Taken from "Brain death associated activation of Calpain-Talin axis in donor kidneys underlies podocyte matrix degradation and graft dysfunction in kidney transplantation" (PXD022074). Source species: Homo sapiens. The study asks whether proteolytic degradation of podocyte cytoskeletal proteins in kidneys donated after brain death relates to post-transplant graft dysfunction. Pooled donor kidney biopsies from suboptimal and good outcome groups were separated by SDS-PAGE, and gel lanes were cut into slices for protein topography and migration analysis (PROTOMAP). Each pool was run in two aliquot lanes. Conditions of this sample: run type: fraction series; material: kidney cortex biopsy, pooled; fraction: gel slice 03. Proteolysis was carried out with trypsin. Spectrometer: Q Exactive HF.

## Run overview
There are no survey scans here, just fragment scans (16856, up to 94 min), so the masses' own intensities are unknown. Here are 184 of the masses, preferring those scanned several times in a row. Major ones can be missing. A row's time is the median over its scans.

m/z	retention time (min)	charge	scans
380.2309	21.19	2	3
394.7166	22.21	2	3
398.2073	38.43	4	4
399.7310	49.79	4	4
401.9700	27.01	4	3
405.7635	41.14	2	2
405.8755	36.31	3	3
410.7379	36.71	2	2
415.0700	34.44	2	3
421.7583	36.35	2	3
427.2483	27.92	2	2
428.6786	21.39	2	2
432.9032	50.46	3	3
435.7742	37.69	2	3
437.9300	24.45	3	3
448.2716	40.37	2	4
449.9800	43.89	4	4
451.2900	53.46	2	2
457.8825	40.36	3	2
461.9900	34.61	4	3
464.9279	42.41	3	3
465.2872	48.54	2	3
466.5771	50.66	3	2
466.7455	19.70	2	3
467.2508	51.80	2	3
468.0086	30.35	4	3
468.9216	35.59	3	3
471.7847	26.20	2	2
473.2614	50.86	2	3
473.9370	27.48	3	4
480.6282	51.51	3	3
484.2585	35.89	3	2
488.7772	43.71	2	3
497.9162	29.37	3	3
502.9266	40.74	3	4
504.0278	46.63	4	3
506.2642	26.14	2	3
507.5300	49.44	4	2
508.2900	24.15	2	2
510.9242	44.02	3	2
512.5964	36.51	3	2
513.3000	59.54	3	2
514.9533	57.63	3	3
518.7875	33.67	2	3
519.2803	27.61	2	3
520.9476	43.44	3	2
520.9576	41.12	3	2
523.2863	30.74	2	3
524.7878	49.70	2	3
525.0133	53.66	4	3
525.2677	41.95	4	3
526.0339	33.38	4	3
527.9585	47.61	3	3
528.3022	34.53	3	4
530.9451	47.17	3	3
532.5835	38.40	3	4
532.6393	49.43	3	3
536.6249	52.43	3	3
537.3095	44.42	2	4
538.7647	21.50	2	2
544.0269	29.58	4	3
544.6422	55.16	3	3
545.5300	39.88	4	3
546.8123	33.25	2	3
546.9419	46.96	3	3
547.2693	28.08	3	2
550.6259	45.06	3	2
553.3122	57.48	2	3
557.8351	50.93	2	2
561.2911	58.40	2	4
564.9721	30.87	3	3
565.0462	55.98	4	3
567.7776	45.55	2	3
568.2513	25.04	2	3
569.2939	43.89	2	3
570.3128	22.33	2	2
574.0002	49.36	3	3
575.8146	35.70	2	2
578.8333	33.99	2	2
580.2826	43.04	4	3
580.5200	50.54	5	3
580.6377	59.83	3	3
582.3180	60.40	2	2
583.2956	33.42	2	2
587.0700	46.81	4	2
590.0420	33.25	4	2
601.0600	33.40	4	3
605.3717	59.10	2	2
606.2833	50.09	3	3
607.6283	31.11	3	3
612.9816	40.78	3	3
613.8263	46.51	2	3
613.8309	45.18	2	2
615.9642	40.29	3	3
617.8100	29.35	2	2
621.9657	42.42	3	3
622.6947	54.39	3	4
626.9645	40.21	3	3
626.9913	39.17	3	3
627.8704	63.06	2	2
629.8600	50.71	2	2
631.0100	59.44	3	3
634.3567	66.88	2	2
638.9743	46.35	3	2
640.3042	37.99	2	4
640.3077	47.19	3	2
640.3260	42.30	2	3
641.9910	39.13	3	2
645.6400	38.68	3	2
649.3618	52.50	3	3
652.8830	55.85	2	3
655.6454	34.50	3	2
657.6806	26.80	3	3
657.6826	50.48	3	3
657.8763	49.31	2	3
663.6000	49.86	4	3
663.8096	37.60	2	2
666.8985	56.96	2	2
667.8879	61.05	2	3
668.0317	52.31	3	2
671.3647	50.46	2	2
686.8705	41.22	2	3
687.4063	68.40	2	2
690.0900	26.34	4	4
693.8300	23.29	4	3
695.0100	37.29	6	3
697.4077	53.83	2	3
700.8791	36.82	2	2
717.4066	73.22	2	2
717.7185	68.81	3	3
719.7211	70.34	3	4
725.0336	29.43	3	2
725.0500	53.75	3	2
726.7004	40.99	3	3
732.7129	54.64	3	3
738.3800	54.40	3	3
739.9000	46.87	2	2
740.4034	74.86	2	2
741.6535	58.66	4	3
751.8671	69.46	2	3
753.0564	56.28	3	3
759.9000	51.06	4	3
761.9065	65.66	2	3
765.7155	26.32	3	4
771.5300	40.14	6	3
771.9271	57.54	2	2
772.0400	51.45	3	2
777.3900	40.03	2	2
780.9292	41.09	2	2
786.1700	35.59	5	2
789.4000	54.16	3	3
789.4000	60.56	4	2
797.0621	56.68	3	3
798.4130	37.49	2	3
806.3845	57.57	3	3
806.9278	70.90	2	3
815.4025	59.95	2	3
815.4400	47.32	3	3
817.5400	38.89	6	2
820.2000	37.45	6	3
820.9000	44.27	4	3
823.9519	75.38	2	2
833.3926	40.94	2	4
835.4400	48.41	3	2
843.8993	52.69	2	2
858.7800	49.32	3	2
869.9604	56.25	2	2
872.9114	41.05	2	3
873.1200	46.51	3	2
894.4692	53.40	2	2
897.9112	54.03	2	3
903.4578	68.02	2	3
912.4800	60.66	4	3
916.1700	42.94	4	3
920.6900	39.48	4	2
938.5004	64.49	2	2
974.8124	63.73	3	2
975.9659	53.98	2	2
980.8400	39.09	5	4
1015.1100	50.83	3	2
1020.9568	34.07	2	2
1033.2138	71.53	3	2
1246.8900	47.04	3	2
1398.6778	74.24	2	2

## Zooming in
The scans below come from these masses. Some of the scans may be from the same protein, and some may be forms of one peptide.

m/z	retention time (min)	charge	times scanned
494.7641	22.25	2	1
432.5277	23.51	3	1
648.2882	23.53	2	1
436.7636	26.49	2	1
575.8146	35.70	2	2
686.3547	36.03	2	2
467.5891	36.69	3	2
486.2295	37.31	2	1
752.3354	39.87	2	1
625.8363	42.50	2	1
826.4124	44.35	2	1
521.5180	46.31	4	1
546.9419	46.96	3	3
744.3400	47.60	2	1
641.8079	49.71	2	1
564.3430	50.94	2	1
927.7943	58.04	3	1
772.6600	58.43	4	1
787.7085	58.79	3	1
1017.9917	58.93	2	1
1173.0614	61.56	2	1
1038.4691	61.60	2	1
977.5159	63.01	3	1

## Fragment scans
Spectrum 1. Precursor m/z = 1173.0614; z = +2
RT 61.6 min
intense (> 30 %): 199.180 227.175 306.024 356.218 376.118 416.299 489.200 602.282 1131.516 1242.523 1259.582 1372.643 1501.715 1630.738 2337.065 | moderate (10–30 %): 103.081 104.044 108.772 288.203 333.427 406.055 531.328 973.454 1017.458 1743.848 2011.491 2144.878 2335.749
Ions assigned:
199.180,a2
227.175,b2
288.203,y2
356.218,b3
376.118,internal EMD
416.299,y3
489.200,internal LEMD
531.328,y4
602.282,b5
973.454,b8
1131.516,y8
1259.582,y9
1372.643,y10
1501.715,y11
1630.738,y12
1743.848,y13
Ranked matches:
  ILEMDIEEIQNC(+57.02)YYDKLR 0.99
Source protein: Cubilin (CUBN, O60494)

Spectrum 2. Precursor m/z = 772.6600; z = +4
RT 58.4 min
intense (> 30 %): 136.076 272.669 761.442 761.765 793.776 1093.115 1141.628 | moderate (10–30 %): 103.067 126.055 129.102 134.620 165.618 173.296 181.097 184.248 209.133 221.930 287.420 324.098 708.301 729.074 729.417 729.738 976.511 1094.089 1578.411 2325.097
Ions assigned:
136.076,immonium Y
272.669,y5²⁺
324.098,b2
708.301,b6
729.074,y21³⁺
761.442,y22³⁺
793.776,y23³⁺
1093.115,y21²⁺
1141.628,y22²⁺
Ranked matches:
  YC(+57.02)GVDLPPPGSTTSSKLQVLLLTDGVGRR at M+1 0.60
Source protein: Cubilin (CUBN, O60494), if the peptide is right

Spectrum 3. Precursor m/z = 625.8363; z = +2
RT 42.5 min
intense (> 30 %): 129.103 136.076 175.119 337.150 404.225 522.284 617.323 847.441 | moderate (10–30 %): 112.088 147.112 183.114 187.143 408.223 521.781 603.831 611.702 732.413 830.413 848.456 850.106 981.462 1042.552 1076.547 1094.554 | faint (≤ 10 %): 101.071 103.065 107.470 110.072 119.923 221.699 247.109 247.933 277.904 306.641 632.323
Ions assigned:
101.071,immonium Q
112.088,immonium R-NH3
136.076,immonium Y
175.119,y1
404.225,y3
617.323,precursor-NH3²⁺
632.323,y5
732.413,b5
830.413,b6-NH3
847.441,b6
981.462,y7
1076.547,b8
1094.554,y8
Ranked matches:
  RLYWIDTQR 0.99
Source protein: Low-density lipoprotein receptor-related protein 2 (LRP2, P98164)

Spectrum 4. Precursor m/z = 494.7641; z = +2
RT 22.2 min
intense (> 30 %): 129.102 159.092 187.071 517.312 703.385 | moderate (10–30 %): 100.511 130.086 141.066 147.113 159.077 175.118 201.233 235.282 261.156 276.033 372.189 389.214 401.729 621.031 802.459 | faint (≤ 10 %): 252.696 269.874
Ions assigned:
129.102,y1-H2O
130.086,y1-NH3
147.113,y1
159.077,a2
159.092,immonium W
187.071,b2
261.156,y2
372.189,y3-NH3
389.214,y3
401.729,y6²⁺
517.312,y4
703.385,y5
802.459,y6
Ranked matches:
  GEVWKQNK 0.99
Source protein: Low-density lipoprotein receptor-related protein 2 (LRP2, P98164)

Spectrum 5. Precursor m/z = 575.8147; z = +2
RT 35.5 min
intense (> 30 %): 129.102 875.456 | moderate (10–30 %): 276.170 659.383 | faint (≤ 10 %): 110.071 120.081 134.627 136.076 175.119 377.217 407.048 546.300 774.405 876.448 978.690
Ions assigned:
120.081,immonium F
175.119,y1
276.170,b2
377.217,b3
546.300,y5
659.383,y6
774.405,y7
875.456,y8
Ranked matches:
  FKTDLSINGR 0.99
Source protein: Cubilin (CUBN, O60494)

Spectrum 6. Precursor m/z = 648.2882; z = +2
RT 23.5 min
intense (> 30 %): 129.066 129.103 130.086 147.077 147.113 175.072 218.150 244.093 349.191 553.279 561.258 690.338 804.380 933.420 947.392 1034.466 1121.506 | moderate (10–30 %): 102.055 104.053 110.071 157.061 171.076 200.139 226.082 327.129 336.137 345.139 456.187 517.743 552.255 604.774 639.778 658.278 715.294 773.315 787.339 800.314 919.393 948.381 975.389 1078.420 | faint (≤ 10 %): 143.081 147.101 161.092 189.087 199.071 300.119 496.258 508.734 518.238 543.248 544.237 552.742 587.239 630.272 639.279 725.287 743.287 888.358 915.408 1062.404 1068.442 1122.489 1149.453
Ions assigned:
102.055,immonium E
104.053,immonium M
110.071,immonium H
129.103,y1-H2O
130.086,y1-NH3
147.077,a2
147.113,y1
157.061,b2-H2O
161.092,internal ST-CO
171.076,internal ST-H2O
175.072,b2
189.087,internal ST
200.139,y2-H2O
218.150,y2
244.093,b3-H2O
336.137,internal GFM
345.139,b4-H2O
349.191,y3
496.258,y4
508.734,y9-H2O²⁺
517.743,y9²⁺
552.255,y10-H2O²⁺
552.742,y10-NH3²⁺
553.279,y5
561.258,y10²⁺
604.774,y11²⁺
639.279,precursor-H2O²⁺
639.778,precursor-NH3²⁺
690.338,y6
725.287,b7-H2O
743.287,b7
800.314,b8
804.380,y7
915.408,y8-H2O
919.393,a9
933.420,y8
947.392,b9
1034.466,y9
1078.420,b10
1121.506,y10
1149.453,b11
Ranked matches:
  SSSTENHGFMAK 0.99
Source protein: Cubilin (CUBN, O60494)

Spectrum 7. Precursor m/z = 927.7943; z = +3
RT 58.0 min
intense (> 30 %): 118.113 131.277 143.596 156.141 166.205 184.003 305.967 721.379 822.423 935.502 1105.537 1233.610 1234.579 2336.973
Ions assigned:
721.379,y7
822.423,y8
935.502,y9
1105.537,b9
1233.610,b10
Ranked matches:
  GFTVRWETQQPEC(+57.02)GGILTGPYGSIK 0.60
Source protein: Cubilin (CUBN, O60494), if the peptide is right

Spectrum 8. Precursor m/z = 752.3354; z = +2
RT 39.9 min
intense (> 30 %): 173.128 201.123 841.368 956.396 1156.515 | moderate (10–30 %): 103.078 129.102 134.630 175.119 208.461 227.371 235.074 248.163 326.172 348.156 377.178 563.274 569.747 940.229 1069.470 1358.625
Ions assigned:
173.128,a2
175.119,y1
201.123,b2
235.074,internal M(+15.99)S
348.156,b3
377.178,y3
563.274,y5
841.368,y7
956.396,y8
1069.470,y9
1156.515,y10
Ranked matches:
  TVM(+15.99)SLDYDSVSDR 0.99
Source protein: Low-density lipoprotein receptor-related protein 2 (LRP2, P98164)

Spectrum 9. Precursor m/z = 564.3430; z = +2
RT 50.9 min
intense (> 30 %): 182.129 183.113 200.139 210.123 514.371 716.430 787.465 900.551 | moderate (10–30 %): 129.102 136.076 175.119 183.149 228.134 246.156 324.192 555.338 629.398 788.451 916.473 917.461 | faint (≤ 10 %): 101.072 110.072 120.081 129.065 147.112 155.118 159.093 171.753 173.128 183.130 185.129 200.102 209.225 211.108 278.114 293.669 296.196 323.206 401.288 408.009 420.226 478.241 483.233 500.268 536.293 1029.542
Ions assigned:
101.072,a1
175.119,y1
185.129,internal IA
200.139,a2
210.123,b2-H2O
211.108,b2-NH3
228.134,b2
323.206,b3-H2O
324.192,b3-NH3
401.288,y3
514.371,y4
555.338,precursor-H2O²⁺
629.398,y5
716.430,y6
787.465,y7
900.551,y8
Ranked matches:
  QVIASDLIIR 0.99
Source protein: Low-density lipoprotein receptor-related protein 2 (LRP2, P98164)

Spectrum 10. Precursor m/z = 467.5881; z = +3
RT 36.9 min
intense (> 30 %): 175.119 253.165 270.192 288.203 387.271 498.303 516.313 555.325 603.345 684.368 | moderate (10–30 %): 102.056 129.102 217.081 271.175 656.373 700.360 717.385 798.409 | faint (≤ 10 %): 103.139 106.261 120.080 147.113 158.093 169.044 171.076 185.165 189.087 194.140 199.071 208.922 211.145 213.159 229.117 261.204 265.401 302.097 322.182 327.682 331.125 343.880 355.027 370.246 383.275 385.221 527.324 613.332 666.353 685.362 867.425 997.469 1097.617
Ions assigned:
102.056,immonium E
158.093,y1-NH3
175.119,y1
185.165,internal VI-CO
189.087,internal SE-CO
194.140,y3²⁺
199.071,internal SE-H2O
213.159,internal VI
217.081,internal SE
229.117,internal IN(+0.98)
253.165,b2-NH3
270.192,b2
271.175,y2-NH3
288.203,y2
302.097,internal N(+0.98)GE
331.125,internal ENS
370.246,y3-NH3
383.275,b3
385.221,internal RIN(+0.98)
387.271,y3
498.303,b4
516.313,y4
555.325,b5
603.345,y5
656.373,a6
666.353,b6-H2O
684.368,b6
700.360,y6-NH3
717.385,y6
798.409,b7
867.425,b8-H2O
Ranked matches:
  IRIN(+0.98)GENSEVIR 0.99
Source protein: Low-density lipoprotein receptor-related protein 2 (LRP2, P98164)

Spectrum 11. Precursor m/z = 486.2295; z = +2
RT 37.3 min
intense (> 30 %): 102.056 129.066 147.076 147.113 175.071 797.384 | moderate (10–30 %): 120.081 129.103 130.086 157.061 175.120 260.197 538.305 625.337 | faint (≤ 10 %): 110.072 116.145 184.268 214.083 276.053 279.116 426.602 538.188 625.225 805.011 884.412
Ions assigned:
120.081,immonium F
129.103,y1-H2O
130.086,y1-NH3
147.076,a2
147.113,y1
157.061,b2-H2O
175.071,b2
214.083,b3-H2O
260.197,y2
279.116,internal MF
538.305,y4
625.337,y5
797.384,y7
884.412,y8
Ranked matches:
  SSGDSMFIK 0.99
Source protein: Cubilin (CUBN, O60494)

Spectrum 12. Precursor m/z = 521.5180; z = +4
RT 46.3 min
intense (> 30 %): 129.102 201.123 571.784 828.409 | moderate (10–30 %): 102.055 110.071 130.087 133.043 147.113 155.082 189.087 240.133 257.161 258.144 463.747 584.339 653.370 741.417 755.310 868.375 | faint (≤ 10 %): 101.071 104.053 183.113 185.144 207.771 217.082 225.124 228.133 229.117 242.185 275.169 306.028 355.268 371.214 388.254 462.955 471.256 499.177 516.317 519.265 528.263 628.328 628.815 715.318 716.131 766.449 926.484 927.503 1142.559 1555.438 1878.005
Ions assigned:
101.071,immonium Q
102.055,immonium E
110.071,immonium H
129.102,y1-H2O
130.087,y1-NH3
133.043,immonium C(cam)
147.113,y1
183.113,internal LS-H2O
189.087,internal SE-CO
201.123,internal LS
217.082,internal SE
228.133,internal LN
229.117,internal DL
242.185,b2
257.161,y2-H2O
258.144,y2-NH3
275.169,y2
355.268,b3
388.254,y3
463.747,y7²⁺
471.256,internal KLND
516.317,y4
519.265,y8-H2O²⁺
528.263,y8²⁺
571.784,y9²⁺
584.339,b5
628.328,y10²⁺
653.370,y5
766.449,y6
828.409,b7
926.484,y7
1142.559,y9
Ranked matches:
  IKLNDEDLSEC(+57.02)LHQIQK 0.99
Source protein: Cubilin (CUBN, O60494)

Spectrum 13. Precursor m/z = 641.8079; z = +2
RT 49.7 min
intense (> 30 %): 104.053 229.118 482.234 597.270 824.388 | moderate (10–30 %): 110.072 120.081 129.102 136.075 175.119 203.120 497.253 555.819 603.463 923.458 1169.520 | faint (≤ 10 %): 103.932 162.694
Ions assigned:
104.053,immonium M
136.075,immonium Y
175.119,y1
229.118,b2
482.234,y4
824.388,y7
923.458,y8
1169.520,y10
Ranked matches:
  IDMVNLDGSYR 0.99
Source protein: Low-density lipoprotein receptor-related protein 2 (LRP2, P98164)

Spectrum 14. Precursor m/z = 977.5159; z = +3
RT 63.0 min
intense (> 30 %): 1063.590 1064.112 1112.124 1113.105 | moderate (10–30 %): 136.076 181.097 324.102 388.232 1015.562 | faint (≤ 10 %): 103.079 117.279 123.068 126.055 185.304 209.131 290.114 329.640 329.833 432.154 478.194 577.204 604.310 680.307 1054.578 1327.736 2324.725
Ions assigned:
136.076,immonium Y
324.102,b2
388.232,y4
432.154,internal C(+57.02)GVD
577.204,b5-H2O
604.310,y6
1063.590,y21²⁺
1112.124,y22²⁺
Ranked matches:
  YC(+57.02)GVDLPPPGSTTSSKLQVLLLTDGVGR 0.60
Source protein: Cubilin (CUBN, O60494), if the peptide is right

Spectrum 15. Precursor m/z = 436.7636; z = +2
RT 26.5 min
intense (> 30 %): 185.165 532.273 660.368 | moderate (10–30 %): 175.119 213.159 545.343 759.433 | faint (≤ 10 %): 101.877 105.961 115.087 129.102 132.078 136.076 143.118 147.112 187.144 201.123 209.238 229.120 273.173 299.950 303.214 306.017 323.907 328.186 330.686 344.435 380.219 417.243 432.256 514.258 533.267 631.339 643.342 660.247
Ions assigned:
129.102,y1-H2O
147.112,y1
185.165,a2
201.123,internal DL-CO
213.159,b2
229.120,internal DL
273.173,y4²⁺
303.214,y2
328.186,b3
330.686,y5²⁺
380.219,y6²⁺
432.256,y3
514.258,internal DLER
545.343,y4
643.342,y5-NH3
660.368,y5
759.433,y6
Ranked matches:
  LVDLERK 0.99
Source protein: Cubilin (CUBN, O60494)

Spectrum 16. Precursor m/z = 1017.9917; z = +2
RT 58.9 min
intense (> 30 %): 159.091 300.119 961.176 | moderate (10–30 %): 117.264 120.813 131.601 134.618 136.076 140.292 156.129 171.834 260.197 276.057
Ions assigned:
136.076,immonium Y
159.091,immonium W
260.197,y2
300.119,b3
Ranked matches:
  SPDVGYVHDVNC(+57.02)FWVIK 0.60
Source protein: Cubilin (CUBN, O60494), if the peptide is right

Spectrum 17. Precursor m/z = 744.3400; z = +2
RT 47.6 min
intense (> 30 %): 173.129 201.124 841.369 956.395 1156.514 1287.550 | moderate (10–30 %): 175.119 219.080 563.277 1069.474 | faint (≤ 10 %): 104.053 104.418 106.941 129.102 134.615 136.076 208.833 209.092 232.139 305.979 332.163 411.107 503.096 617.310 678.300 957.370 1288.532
Against scan 8, the neutral mass is about 15.99 Da lighter. Recurring here: scan 8's b2, y1, y5, y7, y8, y9 and y10. Shifted by that mass: that scan's b3 to 332.163.
Ions assigned:
104.053,immonium M
136.076,immonium Y
173.129,a2
175.119,y1
201.124,b2
219.080,internal MS
332.163,b3
563.277,y5
678.300,y6
841.369,y7
956.395,y8
1069.474,y9
1156.514,y10
1287.550,y11
Ranked matches:
  TVMSLDYDSVSDR 0.99
Source protein: Low-density lipoprotein receptor-related protein 2 (LRP2, P98164)

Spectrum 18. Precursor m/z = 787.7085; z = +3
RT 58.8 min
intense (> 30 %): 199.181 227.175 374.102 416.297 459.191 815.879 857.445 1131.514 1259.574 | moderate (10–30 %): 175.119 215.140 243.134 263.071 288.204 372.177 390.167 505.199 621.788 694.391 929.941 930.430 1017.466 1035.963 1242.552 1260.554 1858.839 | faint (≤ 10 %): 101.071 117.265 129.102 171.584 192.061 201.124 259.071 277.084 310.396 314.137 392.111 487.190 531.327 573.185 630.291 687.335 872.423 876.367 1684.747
Relative to scan 1, the neutral mass is about 16.00 Da heavier. Shared peaks include that scan's b2, y2, y3, y4, y8 and y9.
Ions assigned:
101.071,immonium Q
175.119,y1
199.181,a2
215.140,internal LE-CO
227.175,b2
243.134,internal LE
263.071,internal M(+15.99)D
277.084,internal EM(+15.99)
288.204,y2
372.177,internal IEE
374.102,internal EM(+15.99)D-H2O
390.167,internal LEM(+15.99)
392.111,internal EM(+15.99)D
416.297,y3
531.327,y4
621.788,y9-NH3²⁺
630.291,y9²⁺
694.391,y5
815.879,y12²⁺
857.445,y6
872.423,y13²⁺
929.941,y14²⁺
1017.466,y7
1131.514,y8
1242.552,y9-NH3
1259.574,y9
1858.839,y14
Ranked matches:
  ILEM(+15.99)DIEEIQNC(+57.02)YYDKLR 0.99
Source protein: Cubilin (CUBN, O60494)

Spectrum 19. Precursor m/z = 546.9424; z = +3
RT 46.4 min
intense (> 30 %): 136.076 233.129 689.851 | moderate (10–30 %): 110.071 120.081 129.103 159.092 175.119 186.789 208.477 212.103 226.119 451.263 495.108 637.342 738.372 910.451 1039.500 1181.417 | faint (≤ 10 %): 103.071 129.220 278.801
Ions assigned:
136.076,immonium Y
159.092,immonium W
175.119,y1
212.103,internal PN
233.129,a2
451.263,y3
637.342,y4
689.851,y10²⁺
738.372,y11²⁺
910.451,y6
1039.500,y7
Ranked matches:
  YPPNKEC(+57.02)IWYIR 0.99
Source protein: Cubilin (CUBN, O60494)

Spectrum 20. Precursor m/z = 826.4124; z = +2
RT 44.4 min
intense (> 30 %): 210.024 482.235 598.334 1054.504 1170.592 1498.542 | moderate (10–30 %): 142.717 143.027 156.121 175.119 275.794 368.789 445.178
Against scan 13, the neutral mass is about 369.21 Da heavier. Shared peaks include scan 13's y1 and y4. Moved by the same mass: that scan's b2 to 598.334 (b5 here).
Ions assigned:
175.119,y1
482.235,y4
598.334,b5
1054.504,y9
1170.592,b10
Ranked matches:
  VNRIDMVNLDGSYR 0.60
Source protein: Low-density lipoprotein receptor-related protein 2 (LRP2, P98164), if the peptide is right

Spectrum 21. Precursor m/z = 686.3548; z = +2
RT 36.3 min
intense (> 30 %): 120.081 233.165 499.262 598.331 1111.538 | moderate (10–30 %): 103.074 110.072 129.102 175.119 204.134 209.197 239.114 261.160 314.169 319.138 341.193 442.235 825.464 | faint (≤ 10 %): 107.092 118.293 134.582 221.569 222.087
Ions assigned:
110.072,immonium H
120.081,immonium F
129.102,y1-H2O
204.134,y2
233.165,a2
239.114,internal TH
261.160,b2
319.138,internal FGN
341.193,y3
442.235,y4
499.262,y5
598.331,y6
825.464,y8
1111.538,y11
Ranked matches:
  IFGNDNIVGTHGK 0.99
Source protein: Cubilin (CUBN, O60494)

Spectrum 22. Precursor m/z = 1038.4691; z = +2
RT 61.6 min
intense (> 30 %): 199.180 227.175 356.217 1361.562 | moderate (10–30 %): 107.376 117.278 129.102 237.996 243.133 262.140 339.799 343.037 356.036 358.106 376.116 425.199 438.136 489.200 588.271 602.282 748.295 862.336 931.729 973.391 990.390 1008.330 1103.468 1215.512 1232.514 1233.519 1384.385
Compared with scan 1, this peptide measures about 269.18 Da lighter. Shared peaks include scan 1's b2, b3 and b5. Moved by the same mass: that scan's y4 to 262.140 (y2 here), y8 to 862.336 (y6 here), y9 to 990.390 (y7 here), y10 to 1103.468 (y8 here), y11 to 1232.514 (y9 here).
Ions assigned:
129.102,y1-H2O
199.180,a2
227.175,b2
243.133,internal LE
262.140,y2
356.217,b3
358.106,internal EMD-H2O
376.116,internal EMD
425.199,y3
489.200,internal LEMD
588.271,y4
602.282,b5
748.295,y5
862.336,y6
973.391,y7-NH3
990.390,y7
1103.468,y8
1215.512,y9-NH3
1232.514,y9
1361.562,y10
Ranked matches:
  ILEMDIEEIQNC(+57.02)YYDK 0.99
Source protein: Cubilin (CUBN, O60494)

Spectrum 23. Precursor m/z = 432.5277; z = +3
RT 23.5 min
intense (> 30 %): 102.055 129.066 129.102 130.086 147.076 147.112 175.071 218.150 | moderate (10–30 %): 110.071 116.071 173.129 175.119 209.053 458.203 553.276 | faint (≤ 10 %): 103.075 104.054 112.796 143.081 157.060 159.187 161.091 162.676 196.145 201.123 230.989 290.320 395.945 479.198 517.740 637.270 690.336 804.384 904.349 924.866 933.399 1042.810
The same neutral mass as scan 6, at another charge and at about the same time. Recurring here: that scan's b2, y1, y2, y5, y6, y7 and y9²⁺.
Ions assigned:
102.055,immonium E
104.054,immonium M
110.071,immonium H
129.102,y1-H2O
130.086,y1-NH3
147.076,a2
147.112,y1
157.060,b2-H2O
175.071,b2
201.123,y2-NH3
218.150,y2
458.203,y8-H2O²⁺
517.740,y9²⁺
553.276,y5
690.336,y6
804.384,y7
Ranked matches:
  SSSTENHGFMAK 0.99
Source protein: Cubilin (CUBN, O60494)

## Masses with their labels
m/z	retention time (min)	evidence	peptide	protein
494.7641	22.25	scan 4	GEVWKQNK	LRP2
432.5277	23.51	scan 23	SSSTENHGFMAK	CUBN
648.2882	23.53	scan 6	SSSTENHGFMAK	CUBN
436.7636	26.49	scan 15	LVDLERK	CUBN
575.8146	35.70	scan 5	FKTDLSINGR	CUBN
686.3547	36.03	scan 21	IFGNDNIVGTHGK	CUBN
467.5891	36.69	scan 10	IRIN(+0.98)GENSEVIR	LRP2
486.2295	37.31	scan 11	SSGDSMFIK	CUBN
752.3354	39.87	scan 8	TVM(+15.99)SLDYDSVSDR	LRP2
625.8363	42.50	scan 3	RLYWIDTQR	LRP2
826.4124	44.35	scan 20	VNRIDMVNLDGSYR (uncertain)	LRP2, if the peptide is right
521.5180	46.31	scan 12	IKLNDEDLSEC(+57.02)LHQIQK	CUBN
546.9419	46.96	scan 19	YPPNKEC(+57.02)IWYIR	CUBN
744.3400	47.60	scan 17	TVMSLDYDSVSDR	LRP2
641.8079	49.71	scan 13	IDMVNLDGSYR	LRP2
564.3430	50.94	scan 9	QVIASDLIIR	LRP2
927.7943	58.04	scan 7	GFTVRWETQQPEC(+57.02)GGILTGPYGSIK (uncertain)	CUBN, if the peptide is right
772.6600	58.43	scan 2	YC(+57.02)GVDLPPPGSTTSSKLQVLLLTDGVGRR at M+1 (uncertain)	CUBN, if the peptide is right
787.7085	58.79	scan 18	ILEM(+15.99)DIEEIQNC(+57.02)YYDKLR	CUBN
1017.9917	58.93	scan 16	SPDVGYVHDVNC(+57.02)FWVIK (uncertain)	CUBN, if the peptide is right
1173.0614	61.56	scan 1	ILEMDIEEIQNC(+57.02)YYDKLR	CUBN
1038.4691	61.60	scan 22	ILEMDIEEIQNC(+57.02)YYDK	CUBN
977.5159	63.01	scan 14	YC(+57.02)GVDLPPPGSTTSSKLQVLLLTDGVGR (uncertain)	CUBN, if the peptide is right

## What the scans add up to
- Scans 1, 5, 6, 11, 12, 15, 18, 19, 21, 22 and 23: 9 peptides of Cubilin (CUBN, O60494). These scans cover residues 71-87, 117-123, 913-924, 1250-1258, 1411-1422, 1488-1497, 1850-1862 and 1894-1911 of its 3623 residues. Scans 2, 7, 14 and 16 may belong here too.
- Scans 3, 4, 8, 9, 10, 13 and 17: 6 peptides of Low-density lipoprotein receptor-related protein 2 (LRP2, P98164). These scans cover residues 491-501, 1634-1643, 2261-2272, 2420-2432, 3240-3248 and 4292-4299 of its 4655 residues. Scan 20 may belong here too.